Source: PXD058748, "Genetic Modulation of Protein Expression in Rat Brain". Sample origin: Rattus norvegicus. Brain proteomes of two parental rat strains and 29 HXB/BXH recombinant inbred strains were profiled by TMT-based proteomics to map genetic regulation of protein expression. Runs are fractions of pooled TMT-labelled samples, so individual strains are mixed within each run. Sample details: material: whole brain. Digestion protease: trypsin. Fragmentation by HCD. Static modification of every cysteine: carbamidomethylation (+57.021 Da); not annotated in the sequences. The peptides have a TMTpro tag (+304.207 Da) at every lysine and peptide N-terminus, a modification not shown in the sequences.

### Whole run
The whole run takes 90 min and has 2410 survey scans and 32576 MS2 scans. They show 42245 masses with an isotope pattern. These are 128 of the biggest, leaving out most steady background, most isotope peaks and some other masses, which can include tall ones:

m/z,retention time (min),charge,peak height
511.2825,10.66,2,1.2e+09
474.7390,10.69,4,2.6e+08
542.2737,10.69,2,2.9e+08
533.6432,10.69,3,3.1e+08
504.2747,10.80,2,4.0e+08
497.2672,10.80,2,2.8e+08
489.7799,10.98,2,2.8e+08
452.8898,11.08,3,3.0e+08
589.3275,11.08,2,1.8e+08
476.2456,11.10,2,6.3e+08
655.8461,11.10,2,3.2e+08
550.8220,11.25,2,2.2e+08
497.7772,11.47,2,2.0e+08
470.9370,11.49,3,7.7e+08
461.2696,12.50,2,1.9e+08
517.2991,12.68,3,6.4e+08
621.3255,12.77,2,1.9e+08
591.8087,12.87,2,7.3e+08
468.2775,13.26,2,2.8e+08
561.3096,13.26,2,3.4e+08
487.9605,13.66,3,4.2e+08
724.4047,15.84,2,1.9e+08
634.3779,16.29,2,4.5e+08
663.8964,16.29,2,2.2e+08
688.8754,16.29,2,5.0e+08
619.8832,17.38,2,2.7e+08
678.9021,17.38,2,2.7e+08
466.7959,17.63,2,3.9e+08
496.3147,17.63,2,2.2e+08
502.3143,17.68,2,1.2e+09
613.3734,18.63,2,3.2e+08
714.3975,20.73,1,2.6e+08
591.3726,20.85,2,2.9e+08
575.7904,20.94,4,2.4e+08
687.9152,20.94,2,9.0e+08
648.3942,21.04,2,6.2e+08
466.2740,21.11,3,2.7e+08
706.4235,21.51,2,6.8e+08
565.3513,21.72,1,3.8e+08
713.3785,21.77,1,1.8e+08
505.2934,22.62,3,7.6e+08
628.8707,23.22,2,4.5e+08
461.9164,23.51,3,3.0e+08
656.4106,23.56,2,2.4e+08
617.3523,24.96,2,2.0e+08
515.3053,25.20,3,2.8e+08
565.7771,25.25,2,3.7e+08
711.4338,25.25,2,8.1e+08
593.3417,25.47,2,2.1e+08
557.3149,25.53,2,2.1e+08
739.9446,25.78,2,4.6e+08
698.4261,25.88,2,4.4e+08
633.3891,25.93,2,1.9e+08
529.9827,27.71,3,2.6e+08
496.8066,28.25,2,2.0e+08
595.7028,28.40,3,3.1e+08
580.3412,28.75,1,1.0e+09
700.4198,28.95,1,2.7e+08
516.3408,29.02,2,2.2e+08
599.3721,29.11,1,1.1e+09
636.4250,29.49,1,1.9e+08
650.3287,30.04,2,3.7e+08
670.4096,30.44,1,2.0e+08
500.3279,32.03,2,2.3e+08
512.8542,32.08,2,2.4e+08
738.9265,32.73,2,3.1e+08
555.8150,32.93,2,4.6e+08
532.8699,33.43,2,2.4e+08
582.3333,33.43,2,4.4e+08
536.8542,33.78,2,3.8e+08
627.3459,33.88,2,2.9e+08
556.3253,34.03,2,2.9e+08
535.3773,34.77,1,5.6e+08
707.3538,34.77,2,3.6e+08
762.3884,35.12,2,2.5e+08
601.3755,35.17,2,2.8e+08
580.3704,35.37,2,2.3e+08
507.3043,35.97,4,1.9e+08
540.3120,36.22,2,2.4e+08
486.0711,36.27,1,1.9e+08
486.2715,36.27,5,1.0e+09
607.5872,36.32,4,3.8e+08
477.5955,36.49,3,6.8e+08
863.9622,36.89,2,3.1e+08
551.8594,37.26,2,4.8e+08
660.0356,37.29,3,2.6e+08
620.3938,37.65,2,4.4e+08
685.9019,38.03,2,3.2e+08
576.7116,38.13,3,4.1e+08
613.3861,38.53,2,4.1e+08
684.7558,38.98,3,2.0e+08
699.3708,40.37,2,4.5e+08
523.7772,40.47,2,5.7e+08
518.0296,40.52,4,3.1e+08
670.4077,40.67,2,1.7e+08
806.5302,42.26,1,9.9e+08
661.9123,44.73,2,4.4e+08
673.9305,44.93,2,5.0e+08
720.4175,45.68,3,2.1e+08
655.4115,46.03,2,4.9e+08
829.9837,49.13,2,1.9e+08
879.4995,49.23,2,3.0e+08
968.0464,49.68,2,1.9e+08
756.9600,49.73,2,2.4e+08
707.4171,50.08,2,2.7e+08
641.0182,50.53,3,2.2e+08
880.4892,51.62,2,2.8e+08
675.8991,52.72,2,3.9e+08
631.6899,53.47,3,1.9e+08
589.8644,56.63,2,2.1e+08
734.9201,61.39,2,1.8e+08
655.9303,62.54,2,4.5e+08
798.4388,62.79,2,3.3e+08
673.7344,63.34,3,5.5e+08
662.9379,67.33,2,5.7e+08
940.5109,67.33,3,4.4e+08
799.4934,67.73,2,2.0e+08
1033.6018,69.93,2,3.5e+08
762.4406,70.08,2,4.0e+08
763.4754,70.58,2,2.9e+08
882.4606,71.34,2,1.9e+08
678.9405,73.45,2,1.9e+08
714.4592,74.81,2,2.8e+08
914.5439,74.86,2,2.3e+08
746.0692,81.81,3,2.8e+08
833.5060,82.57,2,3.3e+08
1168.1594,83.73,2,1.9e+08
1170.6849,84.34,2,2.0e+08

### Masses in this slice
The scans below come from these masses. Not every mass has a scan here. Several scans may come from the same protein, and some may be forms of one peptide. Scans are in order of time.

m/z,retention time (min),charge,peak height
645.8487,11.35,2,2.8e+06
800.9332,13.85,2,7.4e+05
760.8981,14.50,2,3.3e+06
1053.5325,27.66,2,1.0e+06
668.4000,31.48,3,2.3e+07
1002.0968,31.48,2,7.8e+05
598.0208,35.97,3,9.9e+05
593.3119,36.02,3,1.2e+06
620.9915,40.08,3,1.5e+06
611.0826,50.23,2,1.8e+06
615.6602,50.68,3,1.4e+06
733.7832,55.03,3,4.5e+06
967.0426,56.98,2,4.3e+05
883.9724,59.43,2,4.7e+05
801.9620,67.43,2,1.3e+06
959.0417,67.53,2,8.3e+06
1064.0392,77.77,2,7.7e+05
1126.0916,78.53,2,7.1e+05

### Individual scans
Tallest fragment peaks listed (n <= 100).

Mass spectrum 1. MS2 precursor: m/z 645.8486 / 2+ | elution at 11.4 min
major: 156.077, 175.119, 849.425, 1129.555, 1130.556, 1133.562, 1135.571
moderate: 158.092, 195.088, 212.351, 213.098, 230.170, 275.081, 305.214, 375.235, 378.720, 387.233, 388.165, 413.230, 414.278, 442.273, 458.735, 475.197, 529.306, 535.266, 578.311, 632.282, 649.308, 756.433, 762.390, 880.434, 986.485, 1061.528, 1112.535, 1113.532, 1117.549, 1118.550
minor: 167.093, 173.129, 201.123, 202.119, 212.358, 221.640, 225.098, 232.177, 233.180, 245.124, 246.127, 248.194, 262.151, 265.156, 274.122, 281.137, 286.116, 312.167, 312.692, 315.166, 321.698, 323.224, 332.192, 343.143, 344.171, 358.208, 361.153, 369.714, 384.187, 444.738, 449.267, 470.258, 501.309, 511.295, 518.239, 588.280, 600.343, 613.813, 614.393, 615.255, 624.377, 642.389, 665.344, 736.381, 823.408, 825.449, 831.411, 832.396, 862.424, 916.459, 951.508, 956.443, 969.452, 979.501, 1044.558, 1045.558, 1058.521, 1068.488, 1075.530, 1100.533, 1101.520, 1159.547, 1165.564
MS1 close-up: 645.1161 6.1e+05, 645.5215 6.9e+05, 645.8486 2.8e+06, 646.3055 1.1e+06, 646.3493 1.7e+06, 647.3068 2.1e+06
Assignment: HSLNCLSR
How sure: 0.99
From: Glutathione S-transferase LANCL1 (Lancl1, Q9QX69)
Identified fragments: 175.12 = y1, 262.15 = y2, 375.24 = y3, 535.27 = y4, 649.31 = y5, 762.39 = y6, 849.43 = y7, 442.27 = b1, 529.31 = b2, 642.39 = b3, 756.43 = b4, 378.72 = b4²⁺, 916.46 = b5, 458.74 = b5²⁺, 158.09 = y1-NH3, 245.12 = y2-NH3, 358.21 = y3-NH3, 518.24 = y4-NH3, 632.28 = y5-NH3, 831.41 = y7-H2O, 832.40 = y7-NH3, 511.30 = b2-H2O, 624.38 = b3-H2O, 369.71 = b4-H2O²⁺, 414.28 = a1, 501.31 = a2, 614.39 = a3, 315.17 = SLN internal, 343.14 = CLS-H2O internal, 361.15 = CLS internal, 388.17 = LNC internal, 475.20 = SLNC internal, 305.21 = cleaved tag

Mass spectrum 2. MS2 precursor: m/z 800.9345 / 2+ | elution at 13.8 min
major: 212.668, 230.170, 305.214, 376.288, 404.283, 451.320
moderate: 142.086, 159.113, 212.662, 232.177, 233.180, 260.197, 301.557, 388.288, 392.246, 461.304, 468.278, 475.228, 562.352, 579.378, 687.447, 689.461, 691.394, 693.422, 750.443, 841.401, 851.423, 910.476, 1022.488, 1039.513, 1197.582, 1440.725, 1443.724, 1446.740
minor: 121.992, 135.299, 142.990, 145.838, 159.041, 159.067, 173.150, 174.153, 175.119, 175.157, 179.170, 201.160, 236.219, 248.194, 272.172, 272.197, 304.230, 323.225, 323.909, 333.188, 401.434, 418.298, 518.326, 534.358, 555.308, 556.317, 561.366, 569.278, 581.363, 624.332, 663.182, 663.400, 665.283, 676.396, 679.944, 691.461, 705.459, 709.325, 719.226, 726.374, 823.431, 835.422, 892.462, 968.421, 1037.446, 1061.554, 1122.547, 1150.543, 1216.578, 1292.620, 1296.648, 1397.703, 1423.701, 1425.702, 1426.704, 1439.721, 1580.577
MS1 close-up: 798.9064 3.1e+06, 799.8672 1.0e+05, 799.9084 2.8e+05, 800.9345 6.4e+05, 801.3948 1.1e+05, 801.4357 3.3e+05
Assignment: VGTECGNQK
How sure: 0.99
From: Filamin A (Flna, A0A8I5ZV49)
Identified fragments: 451.32 = y1, 579.38 = y2, 693.42 = y3, 750.44 = y4, 910.48 = y5, 1039.51 = y6, 1197.58 = y8, 404.28 = b1, 461.30 = b2, 562.35 = b3, 691.39 = b4, 851.42 = b5, 1022.49 = b7, 1150.54 = b8, 561.37 = y2-H2O, 676.40 = y3-NH3, 1122.55 = y7-H2O, 376.29 = a1, 534.36 = a3, 663.40 = a4, 823.43 = a5, 305.21 = cleaved tag

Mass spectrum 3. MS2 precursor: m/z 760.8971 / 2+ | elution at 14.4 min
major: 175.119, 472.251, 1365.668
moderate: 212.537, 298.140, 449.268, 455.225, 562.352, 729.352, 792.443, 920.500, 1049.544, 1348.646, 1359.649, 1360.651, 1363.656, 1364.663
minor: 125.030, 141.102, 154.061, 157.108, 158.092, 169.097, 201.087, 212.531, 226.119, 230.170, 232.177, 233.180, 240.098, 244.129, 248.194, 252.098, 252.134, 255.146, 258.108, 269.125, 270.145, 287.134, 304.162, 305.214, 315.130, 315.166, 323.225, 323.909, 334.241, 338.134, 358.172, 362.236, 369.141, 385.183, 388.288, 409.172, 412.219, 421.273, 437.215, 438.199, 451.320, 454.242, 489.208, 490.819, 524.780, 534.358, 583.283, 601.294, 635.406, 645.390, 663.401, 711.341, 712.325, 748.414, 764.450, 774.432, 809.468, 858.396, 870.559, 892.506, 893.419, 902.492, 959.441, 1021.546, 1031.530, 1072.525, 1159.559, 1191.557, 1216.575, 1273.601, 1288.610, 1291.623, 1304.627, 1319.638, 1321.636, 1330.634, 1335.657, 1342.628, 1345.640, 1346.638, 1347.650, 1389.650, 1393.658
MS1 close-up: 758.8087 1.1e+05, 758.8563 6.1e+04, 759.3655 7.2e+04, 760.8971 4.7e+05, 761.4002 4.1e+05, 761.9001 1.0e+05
Assignment: GSLTEQEPAER
How sure: 0.99
From: Protein phosphatase 1 regulatory subunit (Ppp1r12b, A6ICC9)
Identified fragments: 175.12 = y1, 304.16 = y2, 472.25 = y4, 601.29 = y5, 729.35 = y6, 858.40 = y7, 959.44 = y8, 1072.53 = y9, 1159.56 = y10, 362.24 = b1, 449.27 = b2, 562.35 = b3, 663.40 = b4, 792.44 = b5, 920.50 = b6, 1049.54 = b7, 157.11 = y1-H2O, 158.09 = y1-NH3, 287.13 = y2-NH3, 358.17 = y3-NH3, 454.24 = y4-H2O, 455.23 = y4-NH3, 583.28 = y5-H2O, 711.34 = y6-H2O, 712.33 = y6-NH3, 645.39 = b4-H2O, 774.43 = b5-H2O, 902.49 = b6-H2O, 1031.53 = b7-H2O, 334.24 = a1, 421.27 = a2, 534.36 = a3, 635.41 = a4, 764.45 = a5, 892.51 = a6, 1021.55 = a7, 141.10 = PA-CO internal, 169.10 = PA internal, 201.09 = AE internal, 240.10 = EQ-H2O internal, 258.11 = EQ internal, 298.14 = EPA internal, 305.21 = cleaved tag

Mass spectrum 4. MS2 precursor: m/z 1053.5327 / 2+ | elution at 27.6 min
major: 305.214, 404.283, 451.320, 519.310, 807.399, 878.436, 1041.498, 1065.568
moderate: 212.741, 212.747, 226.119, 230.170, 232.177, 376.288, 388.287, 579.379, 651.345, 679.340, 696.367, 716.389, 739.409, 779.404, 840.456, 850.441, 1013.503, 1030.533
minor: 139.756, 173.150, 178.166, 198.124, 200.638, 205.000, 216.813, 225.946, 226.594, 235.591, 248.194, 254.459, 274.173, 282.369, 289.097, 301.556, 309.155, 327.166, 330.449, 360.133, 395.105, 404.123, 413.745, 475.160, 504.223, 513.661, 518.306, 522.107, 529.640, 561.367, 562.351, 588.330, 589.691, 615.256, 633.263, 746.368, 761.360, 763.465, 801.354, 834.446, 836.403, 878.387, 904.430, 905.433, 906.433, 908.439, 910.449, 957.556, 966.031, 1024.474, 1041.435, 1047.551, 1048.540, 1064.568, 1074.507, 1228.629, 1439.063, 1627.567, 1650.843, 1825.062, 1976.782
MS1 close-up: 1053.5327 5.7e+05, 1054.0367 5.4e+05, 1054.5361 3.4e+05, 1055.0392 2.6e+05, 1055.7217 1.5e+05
Assignment: VDCQAYPQTCQK
How sure: 0.99
From: DnaJ homolog subfamily C member 10 (Dnajc10, Q498R3)
Identified fragments: 451.32 = y1, 579.38 = y2, 739.41 = y3, 840.46 = y4, 1065.57 = y6, 1228.63 = y7, 404.28 = b1, 519.31 = b2, 679.34 = b3, 807.40 = b4, 878.44 = b5, 1041.50 = b6, 561.37 = y2-H2O, 562.35 = y2-NH3, 1047.55 = y6-H2O, 1048.54 = y6-NH3, 1024.47 = b6-NH3, 376.29 = a1, 651.35 = a3, 779.40 = a4, 850.44 = a5, 1013.50 = a6, 198.12 = PQ-CO internal, 226.12 = PQ internal, 289.10 = CQ internal, 309.16 = PQT-H2O internal, 327.17 = PQT internal, 360.13 = CQA internal, 404.12 = DCQ internal, 475.16 = DCQA internal, 615.26 = PQTCQ internal, 305.21 = cleaved tag

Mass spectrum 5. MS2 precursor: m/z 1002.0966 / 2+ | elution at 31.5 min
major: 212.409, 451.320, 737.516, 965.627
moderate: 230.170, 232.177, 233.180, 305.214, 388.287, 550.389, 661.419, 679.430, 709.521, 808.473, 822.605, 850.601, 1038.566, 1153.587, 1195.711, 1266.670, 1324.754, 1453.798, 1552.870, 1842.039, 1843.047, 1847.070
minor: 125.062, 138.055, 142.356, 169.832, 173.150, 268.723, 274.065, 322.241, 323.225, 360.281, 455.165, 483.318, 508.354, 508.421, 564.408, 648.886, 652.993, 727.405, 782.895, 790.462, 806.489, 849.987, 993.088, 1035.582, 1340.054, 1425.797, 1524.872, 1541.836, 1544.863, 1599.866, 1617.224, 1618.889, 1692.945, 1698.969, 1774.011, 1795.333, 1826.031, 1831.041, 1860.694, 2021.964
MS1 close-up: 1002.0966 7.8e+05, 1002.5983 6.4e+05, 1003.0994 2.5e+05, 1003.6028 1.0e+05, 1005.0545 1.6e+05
Assignment: KIDTEEEVK
How sure: 0.99
From: Rab GTPase-binding effector protein 1 (Rabep1, O35550)
Identified fragments: 451.32 = y1, 550.39 = y2, 679.43 = y3, 808.47 = y4, 1038.57 = y6, 1153.59 = y7, 1266.67 = y8, 737.52 = b1, 850.60 = b2, 965.63 = b3, 1195.71 = b5, 1324.75 = b6, 1453.80 = b7, 727.41 = b7²⁺, 1552.87 = b8, 661.42 = y3-H2O, 790.46 = y4-H2O, 709.52 = a1, 822.61 = a2, 1524.87 = a8, 993.09 = prec-H2O²⁺, 305.21 = cleaved tag

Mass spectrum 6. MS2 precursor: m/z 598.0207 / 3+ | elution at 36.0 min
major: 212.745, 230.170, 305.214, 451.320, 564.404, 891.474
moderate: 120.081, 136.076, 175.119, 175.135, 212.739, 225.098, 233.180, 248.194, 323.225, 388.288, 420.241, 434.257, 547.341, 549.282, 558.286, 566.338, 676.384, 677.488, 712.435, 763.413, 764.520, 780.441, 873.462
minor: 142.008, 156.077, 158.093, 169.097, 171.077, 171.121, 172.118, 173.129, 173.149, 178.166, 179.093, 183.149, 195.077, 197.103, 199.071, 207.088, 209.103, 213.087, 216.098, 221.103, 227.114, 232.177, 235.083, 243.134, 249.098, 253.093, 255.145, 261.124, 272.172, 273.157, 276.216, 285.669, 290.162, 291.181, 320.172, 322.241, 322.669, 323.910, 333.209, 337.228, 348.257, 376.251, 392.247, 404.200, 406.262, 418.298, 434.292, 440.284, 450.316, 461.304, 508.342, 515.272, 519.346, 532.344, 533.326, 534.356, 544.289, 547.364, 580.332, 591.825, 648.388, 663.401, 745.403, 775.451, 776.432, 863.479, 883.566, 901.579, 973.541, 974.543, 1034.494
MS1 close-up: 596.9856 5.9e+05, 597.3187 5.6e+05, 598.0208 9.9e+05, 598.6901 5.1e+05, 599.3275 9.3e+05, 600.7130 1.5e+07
Assignment: ELESQHSILK
How sure: 0.99
From: GRIP and coiled-coil domain-containing protein 2 (Gcc2, D3ZZL9)
Identified fragments: 451.32 = y1, 564.40 = y2, 677.49 = y3, 764.52 = y4, 901.58 = y5, 434.26 = b1, 547.34 = b2, 676.38 = b3, 763.41 = b4, 891.47 = b5, 558.29 = b7²⁺, 434.29 = y1-NH3, 883.57 = y5-H2O, 745.40 = b4-H2O, 873.46 = b5-H2O, 549.28 = b7-H2O²⁺, 406.26 = a1, 519.35 = a2, 648.39 = a3, 863.48 = a5, 305.21 = cleaved tag

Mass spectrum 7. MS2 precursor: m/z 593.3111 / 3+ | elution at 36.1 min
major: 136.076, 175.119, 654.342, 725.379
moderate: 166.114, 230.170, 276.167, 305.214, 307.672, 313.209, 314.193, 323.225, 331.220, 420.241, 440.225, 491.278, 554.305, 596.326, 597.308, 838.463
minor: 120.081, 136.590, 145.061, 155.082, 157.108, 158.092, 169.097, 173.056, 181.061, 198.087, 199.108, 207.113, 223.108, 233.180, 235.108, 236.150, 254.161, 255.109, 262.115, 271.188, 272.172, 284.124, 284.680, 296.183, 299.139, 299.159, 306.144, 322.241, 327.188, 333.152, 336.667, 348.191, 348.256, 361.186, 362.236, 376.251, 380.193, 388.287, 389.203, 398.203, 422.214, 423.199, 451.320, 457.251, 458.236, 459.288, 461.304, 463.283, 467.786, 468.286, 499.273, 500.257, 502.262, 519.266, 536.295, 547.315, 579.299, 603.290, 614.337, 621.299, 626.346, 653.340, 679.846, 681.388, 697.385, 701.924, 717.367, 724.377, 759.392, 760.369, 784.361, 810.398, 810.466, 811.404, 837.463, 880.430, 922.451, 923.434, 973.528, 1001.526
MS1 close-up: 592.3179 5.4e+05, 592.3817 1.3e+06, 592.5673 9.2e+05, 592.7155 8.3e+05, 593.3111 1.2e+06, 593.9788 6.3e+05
Assignment: DAYALYYPADRR
How sure: 0.99
From: Pituitary adenylate cyclase-activating polypeptide (Adcyap1, P13589)
Identified fragments: 175.12 = y1, 331.22 = y2, 166.11 = y2²⁺, 614.34 = y5, 307.67 = y5²⁺, 389.20 = y6²⁺, 679.85 = y11²⁺, 420.24 = b1, 491.28 = b2, 654.34 = b3, 725.38 = b4, 838.46 = b5, 1001.53 = b6, 157.11 = y1-H2O, 158.09 = y1-NH3, 313.21 = y2-H2O, 314.19 = y2-NH3, 499.27 = y4-H2O, 500.26 = y4-NH3, 596.33 = y5-H2O, 597.31 = y5-NH3, 299.16 = y5-NH3²⁺, 759.39 = y6-H2O, 760.37 = y6-NH3, 922.45 = y7-H2O, 923.43 = y7-NH3, 463.28 = a2, 626.35 = a3, 697.39 = a4, 810.47 = a5, 973.53 = a6, 169.10 = PA internal, 207.11 = AY-CO internal, 235.11 = AY internal, 284.12 = PAD internal, 306.14 = AYA internal, 348.19 = YAL internal, 440.23 = PADR internal, 136.08 = immonium Y, 305.21 = cleaved tag

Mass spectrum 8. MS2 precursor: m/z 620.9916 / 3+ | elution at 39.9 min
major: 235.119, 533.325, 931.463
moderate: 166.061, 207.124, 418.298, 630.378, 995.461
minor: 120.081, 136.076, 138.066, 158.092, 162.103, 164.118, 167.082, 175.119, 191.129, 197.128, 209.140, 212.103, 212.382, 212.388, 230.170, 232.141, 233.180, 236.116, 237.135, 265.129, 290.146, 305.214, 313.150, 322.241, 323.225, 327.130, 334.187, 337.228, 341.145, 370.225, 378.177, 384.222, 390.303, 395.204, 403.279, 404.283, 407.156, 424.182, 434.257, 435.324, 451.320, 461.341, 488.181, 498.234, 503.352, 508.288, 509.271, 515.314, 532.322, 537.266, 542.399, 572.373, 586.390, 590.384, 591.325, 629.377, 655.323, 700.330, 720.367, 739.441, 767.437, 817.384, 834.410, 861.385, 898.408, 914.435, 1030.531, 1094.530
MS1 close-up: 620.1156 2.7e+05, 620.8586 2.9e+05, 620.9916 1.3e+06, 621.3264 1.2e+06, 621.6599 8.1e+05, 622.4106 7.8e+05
Assignment: IDPHVPNEM[Oxidation]LYGR
How sure: 0.99
From: Glutathione S-transferase LANCL1 (Lancl1, Q9QX69)
Identified fragments: 175.12 = y1, 232.14 = y2, 395.20 = y3, 508.29 = y4, 655.32 = y5, 898.41 = y7, 995.46 = y8, 498.23 = y8²⁺, 1094.53 = y9, 418.30 = b1, 533.33 = b2, 630.38 = b3, 767.44 = b4, 384.22 = b4²⁺, 158.09 = y1-NH3, 378.18 = y3-NH3, 591.33 = y5-CH4SO, 720.37 = y6-CH4SO, 834.41 = y7-CH4SO, 931.46 = y8-CH4SO, 1030.53 = y9-CH4SO, 515.31 = b2-H2O, 390.30 = a1, 739.44 = a4, 334.19 = PHV internal, 341.15 = PNE internal, 488.18 = PNEM[Oxidation] internal, 136.08 = immonium Y, 305.21 = cleaved tag

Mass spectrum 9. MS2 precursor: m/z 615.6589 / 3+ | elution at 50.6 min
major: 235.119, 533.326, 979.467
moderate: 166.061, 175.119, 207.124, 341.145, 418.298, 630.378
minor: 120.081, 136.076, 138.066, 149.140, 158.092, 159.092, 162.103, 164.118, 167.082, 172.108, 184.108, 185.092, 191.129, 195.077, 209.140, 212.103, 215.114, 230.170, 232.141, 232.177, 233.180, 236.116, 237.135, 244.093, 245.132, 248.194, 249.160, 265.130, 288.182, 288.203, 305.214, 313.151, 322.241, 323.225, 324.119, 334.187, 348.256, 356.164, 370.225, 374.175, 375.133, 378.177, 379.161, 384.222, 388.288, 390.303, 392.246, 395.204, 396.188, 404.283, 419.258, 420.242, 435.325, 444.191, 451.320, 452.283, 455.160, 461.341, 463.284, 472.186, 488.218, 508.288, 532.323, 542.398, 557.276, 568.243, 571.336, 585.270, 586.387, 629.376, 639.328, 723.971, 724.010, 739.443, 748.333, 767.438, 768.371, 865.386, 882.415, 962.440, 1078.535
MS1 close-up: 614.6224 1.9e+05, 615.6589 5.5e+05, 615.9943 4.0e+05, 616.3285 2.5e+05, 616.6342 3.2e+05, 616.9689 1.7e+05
Compared with scan 8, the neutral mass is about 16.00 Da lighter. Shared peaks include scan 8's b2, b3, b4, b4²⁺, y1, y2, y3 and y4. Moved by the same mass: scan 8's y5 to 639.33, y7 to 882.42, y8 to 979.47, y9 to 1078.54.
Assignment: IDPHVPNEMLYGR
How sure: 0.99
From: Glutathione S-transferase LANCL1 (Lancl1, Q9QX69)
Identified fragments: 175.12 = y1, 232.14 = y2, 395.20 = y3, 508.29 = y4, 639.33 = y5, 768.37 = y6, 882.42 = y7, 979.47 = y8, 1078.54 = y9, 418.30 = b1, 533.33 = b2, 630.38 = b3, 767.44 = b4, 384.22 = b4²⁺, 158.09 = y1-NH3, 215.11 = y2-NH3, 378.18 = y3-NH3, 865.39 = y7-NH3, 962.44 = y8-NH3, 390.30 = a1, 739.44 = a4, 184.11 = PN-CO internal, 207.12 = PH-CO internal, 209.14 = HV-CO internal, 212.10 = PN internal, 235.12 = PH internal, 237.14 = HV internal, 244.09 = NE internal, 245.13 = ML internal, 334.19 = PHV internal, 341.15 = PNE internal, 356.16 = EML-H2O internal, 374.18 = EML internal, 375.13 = NEM internal, 472.19 = PNEM internal, 488.22 = NEML internal, 585.27 = PNEML internal, 748.33 = PNEMLY internal, 136.08 = immonium Y, 305.21 = cleaved tag

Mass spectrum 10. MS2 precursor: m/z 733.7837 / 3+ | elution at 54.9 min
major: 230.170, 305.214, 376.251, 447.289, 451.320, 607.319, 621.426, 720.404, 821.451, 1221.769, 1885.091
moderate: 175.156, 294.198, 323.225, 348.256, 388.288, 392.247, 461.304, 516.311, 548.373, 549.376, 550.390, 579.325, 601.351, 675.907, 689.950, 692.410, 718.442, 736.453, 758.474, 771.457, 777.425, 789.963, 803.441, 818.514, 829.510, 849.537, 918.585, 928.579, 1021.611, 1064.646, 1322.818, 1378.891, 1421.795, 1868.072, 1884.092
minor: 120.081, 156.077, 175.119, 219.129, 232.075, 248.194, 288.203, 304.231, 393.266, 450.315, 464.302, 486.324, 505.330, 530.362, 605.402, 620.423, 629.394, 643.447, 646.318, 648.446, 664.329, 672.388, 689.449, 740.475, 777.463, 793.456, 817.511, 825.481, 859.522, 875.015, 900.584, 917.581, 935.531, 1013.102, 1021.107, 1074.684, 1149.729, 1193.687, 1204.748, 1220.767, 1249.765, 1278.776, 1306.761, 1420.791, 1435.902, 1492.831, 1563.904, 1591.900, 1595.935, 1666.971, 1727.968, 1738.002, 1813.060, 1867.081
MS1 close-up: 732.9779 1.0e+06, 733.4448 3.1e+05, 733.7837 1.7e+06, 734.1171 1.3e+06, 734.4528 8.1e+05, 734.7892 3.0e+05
Assignment: AACLTPKLDAVK
How sure: 0.99
From: Albumin (Alb, P02770)
Identified fragments: 451.32 = y1, 550.39 = y2, 621.43 = y3, 736.45 = y4, 849.54 = y5, 1378.89 = y7, 689.95 = y7²⁺, 740.48 = y8²⁺, 376.25 = b1, 447.29 = b2, 607.32 = b3, 720.40 = b4, 821.45 = b5, 675.91 = b7²⁺, 789.96 = b9²⁺, 825.48 = b10²⁺, 875.02 = b11²⁺, 718.44 = y4-H2O, 803.44 = b5-H2O, 348.26 = a1, 579.33 = a3, 692.41 = a4, 793.46 = a5, 232.08 = AC internal, 530.36 = PK internal, 643.45 = PKL internal, 758.47 = PKLD internal, 829.51 = PKLDA internal, 928.58 = PKLDAV internal, 305.21 = cleaved tag

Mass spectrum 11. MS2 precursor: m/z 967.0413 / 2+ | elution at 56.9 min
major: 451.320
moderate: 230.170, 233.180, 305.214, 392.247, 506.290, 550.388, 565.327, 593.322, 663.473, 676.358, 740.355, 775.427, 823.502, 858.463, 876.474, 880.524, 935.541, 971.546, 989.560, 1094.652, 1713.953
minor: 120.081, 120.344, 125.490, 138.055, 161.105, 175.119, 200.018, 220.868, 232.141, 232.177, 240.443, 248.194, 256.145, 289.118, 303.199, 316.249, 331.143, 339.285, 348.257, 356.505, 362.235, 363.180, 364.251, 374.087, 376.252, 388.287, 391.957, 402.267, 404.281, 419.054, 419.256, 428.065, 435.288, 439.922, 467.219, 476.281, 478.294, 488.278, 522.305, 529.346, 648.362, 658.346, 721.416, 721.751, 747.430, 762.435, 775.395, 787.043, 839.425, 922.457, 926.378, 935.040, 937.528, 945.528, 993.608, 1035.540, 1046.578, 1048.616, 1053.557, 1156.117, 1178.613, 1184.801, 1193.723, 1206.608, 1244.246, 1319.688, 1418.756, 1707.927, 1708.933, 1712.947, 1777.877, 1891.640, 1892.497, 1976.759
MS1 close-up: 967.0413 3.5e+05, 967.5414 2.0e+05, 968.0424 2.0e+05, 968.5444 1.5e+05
Assignment: SNSM[Oxidation]VTLGCLVK
How sure: 0.99
From: Ig gamma-2A chain C region (Igg-2a, P20760) (or a close relative)
Identified fragments: 451.32 = y1, 550.39 = y2, 663.47 = y3, 823.50 = y4, 880.52 = y5, 993.61 = y6, 1094.65 = y7, 1193.72 = y8, 392.25 = b1, 506.29 = b2, 593.32 = b3, 740.36 = b4, 839.43 = b5, 1053.56 = b7, 488.28 = b2-H2O, 676.36 = b4-CH4SO, 775.43 = b5-CH4SO, 876.47 = b6-CH4SO, 922.46 = b6-H2O, 989.56 = b7-CH4SO, 1035.54 = b7-H2O, 1046.58 = b8-CH4SO, 1206.61 = b9-CH4SO, 1319.69 = b10-CH4SO, 1418.76 = b11-CH4SO, 364.25 = a1, 478.29 = a2, 565.33 = a3, 935.04 = prec-CH4SO²⁺, 331.14 = LGC internal, 305.21 = cleaved tag, 935.54 = prec-CH4SO²⁺+i

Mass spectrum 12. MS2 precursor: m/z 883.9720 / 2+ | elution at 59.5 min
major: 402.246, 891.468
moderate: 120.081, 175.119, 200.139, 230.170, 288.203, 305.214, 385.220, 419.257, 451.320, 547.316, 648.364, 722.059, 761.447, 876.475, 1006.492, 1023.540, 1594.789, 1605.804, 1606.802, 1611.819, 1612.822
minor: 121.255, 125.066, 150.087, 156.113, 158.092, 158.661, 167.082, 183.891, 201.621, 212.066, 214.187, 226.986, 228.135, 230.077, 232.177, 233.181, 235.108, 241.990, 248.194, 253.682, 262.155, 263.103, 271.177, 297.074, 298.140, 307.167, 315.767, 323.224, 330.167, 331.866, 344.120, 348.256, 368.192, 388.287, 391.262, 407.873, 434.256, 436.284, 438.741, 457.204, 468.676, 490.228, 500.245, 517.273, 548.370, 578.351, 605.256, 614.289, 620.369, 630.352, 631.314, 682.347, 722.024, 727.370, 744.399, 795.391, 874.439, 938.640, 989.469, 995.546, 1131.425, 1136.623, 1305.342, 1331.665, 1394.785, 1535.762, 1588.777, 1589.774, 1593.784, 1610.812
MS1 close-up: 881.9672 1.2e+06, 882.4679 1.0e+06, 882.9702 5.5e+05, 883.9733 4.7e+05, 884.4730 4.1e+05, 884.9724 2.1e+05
Assignment: NQTIDFLNDNIR
How sure: 0.99
From: Tetraspanin (Tspan15, B0BN23)
Identified fragments: 175.12 = y1, 288.20 = y2, 402.25 = y3, 517.27 = y4, 631.31 = y5, 744.40 = y6, 891.47 = y7, 1006.49 = y8, 419.26 = b1, 547.32 = b2, 648.36 = b3, 761.45 = b4, 876.48 = b5, 1023.54 = b6, 1136.62 = b7, 158.09 = y1-NH3, 271.18 = y2-NH3, 385.22 = y3-NH3, 500.25 = y4-NH3, 614.29 = y5-NH3, 727.37 = y6-NH3, 874.44 = y7-NH3, 989.47 = y8-NH3, 1331.67 = y11-NH3, 630.35 = b3-H2O, 391.26 = a1, 620.37 = a3, 995.55 = a6, 200.14 = LN-CO internal, 228.14 = LN internal, 230.08 = ND internal, 235.11 = DF-CO internal, 263.10 = DF internal, 330.17 = TID internal, 344.12 = NDN internal, 457.20 = LNDN internal, 490.23 = DFLN internal, 120.08 = immonium F, 305.21 = cleaved tag

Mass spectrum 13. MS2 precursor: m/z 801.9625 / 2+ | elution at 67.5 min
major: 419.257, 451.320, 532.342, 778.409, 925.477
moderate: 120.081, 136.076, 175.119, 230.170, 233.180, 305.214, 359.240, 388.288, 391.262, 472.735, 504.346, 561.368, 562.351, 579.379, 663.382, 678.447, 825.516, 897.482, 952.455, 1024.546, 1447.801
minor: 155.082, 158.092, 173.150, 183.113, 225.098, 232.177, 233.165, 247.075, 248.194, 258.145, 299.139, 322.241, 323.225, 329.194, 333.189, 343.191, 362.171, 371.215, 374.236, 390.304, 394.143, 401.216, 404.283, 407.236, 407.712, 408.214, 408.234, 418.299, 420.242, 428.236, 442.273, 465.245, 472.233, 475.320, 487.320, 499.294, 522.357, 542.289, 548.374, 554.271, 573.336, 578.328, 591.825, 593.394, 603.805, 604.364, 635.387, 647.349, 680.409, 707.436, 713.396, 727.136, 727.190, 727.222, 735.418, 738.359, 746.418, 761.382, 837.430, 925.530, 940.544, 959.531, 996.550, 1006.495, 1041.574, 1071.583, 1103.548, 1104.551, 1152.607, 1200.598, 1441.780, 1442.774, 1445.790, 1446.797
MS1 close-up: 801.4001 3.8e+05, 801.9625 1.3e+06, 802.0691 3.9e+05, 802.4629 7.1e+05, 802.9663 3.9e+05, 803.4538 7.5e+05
Assignment: NIMDFVQK
How sure: 0.99
From: Tetraspanin (Tspan15, B0BN23)
Identified fragments: 451.32 = y1, 579.38 = y2, 678.45 = y3, 825.52 = y4, 940.54 = y5, 1071.58 = y6, 419.26 = b1, 532.34 = b2, 663.38 = b3, 778.41 = b4, 925.48 = b5, 1024.55 = b6, 1152.61 = b7, 561.37 = y2-H2O, 562.35 = y2-NH3, 761.38 = b4-NH3, 391.26 = a1, 504.35 = a2, 635.39 = a3, 897.48 = a5, 996.55 = a6, 247.08 = MD internal, 362.17 = DFV internal, 394.14 = MDF internal, 120.08 = immonium F, 305.21 = cleaved tag

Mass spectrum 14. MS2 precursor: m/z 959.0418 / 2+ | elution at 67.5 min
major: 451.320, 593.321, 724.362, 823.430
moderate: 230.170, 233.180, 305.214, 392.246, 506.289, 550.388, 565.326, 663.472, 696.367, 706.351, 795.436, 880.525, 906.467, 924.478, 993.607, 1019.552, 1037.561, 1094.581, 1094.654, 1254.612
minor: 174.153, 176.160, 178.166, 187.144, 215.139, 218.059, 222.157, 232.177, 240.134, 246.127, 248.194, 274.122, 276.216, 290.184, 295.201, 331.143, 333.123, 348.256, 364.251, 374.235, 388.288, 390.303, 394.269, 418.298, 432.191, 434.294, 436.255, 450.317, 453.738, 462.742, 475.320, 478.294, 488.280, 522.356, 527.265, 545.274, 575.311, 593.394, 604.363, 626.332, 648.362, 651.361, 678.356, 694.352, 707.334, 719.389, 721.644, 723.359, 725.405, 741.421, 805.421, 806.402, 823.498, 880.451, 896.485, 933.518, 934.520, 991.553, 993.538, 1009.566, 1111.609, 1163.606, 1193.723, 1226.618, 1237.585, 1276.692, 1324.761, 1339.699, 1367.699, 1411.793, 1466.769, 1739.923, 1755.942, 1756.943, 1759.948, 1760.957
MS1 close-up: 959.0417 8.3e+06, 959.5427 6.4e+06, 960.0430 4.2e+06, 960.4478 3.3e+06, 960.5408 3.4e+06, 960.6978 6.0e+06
Relative to scan 11, the neutral mass is about 16.00 Da lighter. The peaks in common include that scan's y1, y2, y3, y4, y5, y6, y7 and y8. Shifted by that mass: scan 11's b4 to 724.36, b5 to 823.43, b7 to 1037.56.
Assignment: SNSMVTLGCLVK
How sure: 0.99
From: Ig gamma-2A chain C region (Igg-2a, P20760) (or a close relative)
Identified fragments: 451.32 = y1, 550.39 = y2, 663.47 = y3, 823.50 = y4, 880.53 = y5, 993.61 = y6, 1094.65 = y7, 1193.72 = y8, 1324.76 = y9, 1411.79 = y10, 392.25 = b1, 506.29 = b2, 593.32 = b3, 724.36 = b4, 823.43 = b5, 924.48 = b6, 1037.56 = b7, 1094.58 = b8, 1254.61 = b9, 1367.70 = b10, 1466.77 = b11, 434.29 = y1-NH3, 488.28 = b2-H2O, 575.31 = b3-H2O, 706.35 = b4-H2O, 707.33 = b4-NH3, 805.42 = b5-H2O, 806.40 = b5-NH3, 906.47 = b6-H2O, 1019.55 = b7-H2O, 1237.59 = b9-NH3, 364.25 = a1, 478.29 = a2, 565.33 = a3, 696.37 = a4, 795.44 = a5, 896.49 = a6, 1009.57 = a7, 1226.62 = a9, 1339.70 = a10, 187.14 = TL-CO internal, 215.14 = TL internal, 218.06 = GC internal, 246.13 = CL-CO internal, 274.12 = CL internal, 331.14 = LGC internal, 333.12 = NSM internal, 432.19 = NSMV internal, 305.21 = cleaved tag

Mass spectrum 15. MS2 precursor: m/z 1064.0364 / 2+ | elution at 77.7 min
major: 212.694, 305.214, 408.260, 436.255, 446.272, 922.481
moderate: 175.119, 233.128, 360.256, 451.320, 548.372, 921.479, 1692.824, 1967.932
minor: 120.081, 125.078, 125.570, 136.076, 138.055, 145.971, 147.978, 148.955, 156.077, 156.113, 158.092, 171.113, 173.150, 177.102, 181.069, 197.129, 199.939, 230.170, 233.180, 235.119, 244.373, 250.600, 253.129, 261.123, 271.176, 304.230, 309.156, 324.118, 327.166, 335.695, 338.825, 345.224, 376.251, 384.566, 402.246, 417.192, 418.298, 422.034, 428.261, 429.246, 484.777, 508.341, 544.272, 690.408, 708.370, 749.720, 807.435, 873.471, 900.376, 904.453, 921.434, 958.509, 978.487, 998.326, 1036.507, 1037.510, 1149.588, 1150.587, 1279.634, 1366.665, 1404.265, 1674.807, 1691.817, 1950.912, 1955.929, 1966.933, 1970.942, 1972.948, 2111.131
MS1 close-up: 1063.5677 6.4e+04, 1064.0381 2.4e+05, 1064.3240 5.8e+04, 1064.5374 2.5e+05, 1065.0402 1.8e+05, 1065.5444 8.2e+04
Assignment: MPTQSELDNVFDTGLR
How sure: 0.99
From: Autophagy-related protein 101 (Atg101, Q6AY69)
Identified fragments: 175.12 = y1, 345.22 = y3, 446.27 = y4, 708.37 = y6, 807.44 = y7, 921.48 = y8, 1036.51 = y9, 1149.59 = y10, 1691.82 = y15, 436.26 = b1, 978.49 = b6, 158.09 = y1-NH3, 271.18 = y2-NH3, 428.26 = y4-H2O, 429.25 = y4-NH3, 544.27 = y5-NH3, 904.45 = y8-NH3, 1674.81 = y15-NH3, 408.26 = a1, 171.11 = GL internal, 309.16 = PTQ-H2O internal, 327.17 = PTQ internal, 120.08 = immonium F, 305.21 = cleaved tag, 922.48 = y8+i, 1037.51 = y9+i

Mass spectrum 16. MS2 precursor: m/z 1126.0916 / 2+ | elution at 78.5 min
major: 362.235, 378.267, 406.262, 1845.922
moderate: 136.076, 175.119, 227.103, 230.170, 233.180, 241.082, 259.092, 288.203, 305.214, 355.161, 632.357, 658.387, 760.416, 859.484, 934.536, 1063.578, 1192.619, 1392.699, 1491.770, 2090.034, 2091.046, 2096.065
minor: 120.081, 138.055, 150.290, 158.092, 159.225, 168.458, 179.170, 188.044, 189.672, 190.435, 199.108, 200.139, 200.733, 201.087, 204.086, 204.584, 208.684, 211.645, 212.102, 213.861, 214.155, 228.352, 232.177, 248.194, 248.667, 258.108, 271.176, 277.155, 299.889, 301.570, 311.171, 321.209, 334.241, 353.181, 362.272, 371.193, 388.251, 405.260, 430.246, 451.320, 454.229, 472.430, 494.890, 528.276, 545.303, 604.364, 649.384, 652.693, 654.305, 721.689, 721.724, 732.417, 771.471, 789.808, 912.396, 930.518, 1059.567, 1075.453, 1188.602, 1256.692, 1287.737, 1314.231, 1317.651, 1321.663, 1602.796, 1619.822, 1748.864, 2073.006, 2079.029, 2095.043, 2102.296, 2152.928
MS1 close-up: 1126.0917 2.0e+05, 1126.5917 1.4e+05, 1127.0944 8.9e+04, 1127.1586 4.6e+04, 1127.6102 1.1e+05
Assignment: TPEQVAEEEYLLQELR
How sure: 0.99
From: DNA methyltransferase 1-associated protein 1 (Dmap1, F7FQE3)
Identified fragments: 175.12 = y1, 288.20 = y2, 545.30 = y4, 658.39 = y5, 771.47 = y6, 934.54 = y7, 1063.58 = y8, 1192.62 = y9, 1321.66 = y10, 1392.70 = y11, 1491.77 = y12, 1619.82 = y13, 1748.86 = y14, 1845.92 = y15, 406.26 = b1, 632.36 = b3, 760.42 = b4, 859.48 = b5, 930.52 = b6, 1059.57 = b7, 1188.60 = b8, 1317.65 = b9, 158.09 = y1-NH3, 271.18 = y2-NH3, 528.28 = y4-NH3, 1602.80 = y13-NH3, 378.27 = a1, 604.36 = a3, 732.42 = a4, 199.11 = PE-CO internal, 201.09 = AE internal, 227.10 = PE internal, 241.08 = EE-H2O internal, 258.11 = EQ internal, 259.09 = EE internal, 277.16 = YL internal, 353.18 = LQE-H2O internal, 355.16 = PEQ internal, 371.19 = LQE internal, 454.23 = PEQV internal, 654.31 = PEQVAE internal, 136.08 = immonium Y, 305.21 = cleaved tag

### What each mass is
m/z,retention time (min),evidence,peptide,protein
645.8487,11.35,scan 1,HSLNCLSR,Lancl1
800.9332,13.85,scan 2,VGTECGNQK,Flna
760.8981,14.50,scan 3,GSLTEQEPAER,Ppp1r12b
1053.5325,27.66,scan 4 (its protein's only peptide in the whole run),VDCQAYPQTCQK,Dnajc10 (rests on one peptide)
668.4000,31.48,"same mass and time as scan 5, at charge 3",KIDTEEEVK,Rabep1
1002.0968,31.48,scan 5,KIDTEEEVK,Rabep1
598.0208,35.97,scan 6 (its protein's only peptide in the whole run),ELESQHSILK,Gcc2 (rests on one peptide)
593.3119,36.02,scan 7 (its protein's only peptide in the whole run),DAYALYYPADRR,Adcyap1 (rests on one peptide)
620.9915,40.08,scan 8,IDPHVPNEM[Oxidation]LYGR,Lancl1
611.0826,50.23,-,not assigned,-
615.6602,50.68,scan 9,IDPHVPNEMLYGR,Lancl1
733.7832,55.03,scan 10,AACLTPKLDAVK,Alb
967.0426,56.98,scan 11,SNSM[Oxidation]VTLGCLVK,Igg-2a (or a close relative)
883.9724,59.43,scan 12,NQTIDFLNDNIR,Tspan15
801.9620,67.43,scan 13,NIMDFVQK,Tspan15
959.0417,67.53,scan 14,SNSMVTLGCLVK,Igg-2a (or a close relative)
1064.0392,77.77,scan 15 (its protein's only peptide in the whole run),MPTQSELDNVFDTGLR,Atg101 (rests on one peptide)
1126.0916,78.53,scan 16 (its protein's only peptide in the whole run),TPEQVAEEEYLLQELR,Dmap1 (rests on one peptide)

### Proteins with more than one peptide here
- Scans 1, 8 and 9: 2 peptides of Glutathione S-transferase LANCL1 (Lancl1, Q9QX69). These scans cover residues 94-101 and 143-155 of its 399 residues.
- Scans 12 and 13: 2 peptides of Tetraspanin (Tspan15, B0BN23). These scans cover residues 118-129 and 143-150 of its 294 residues.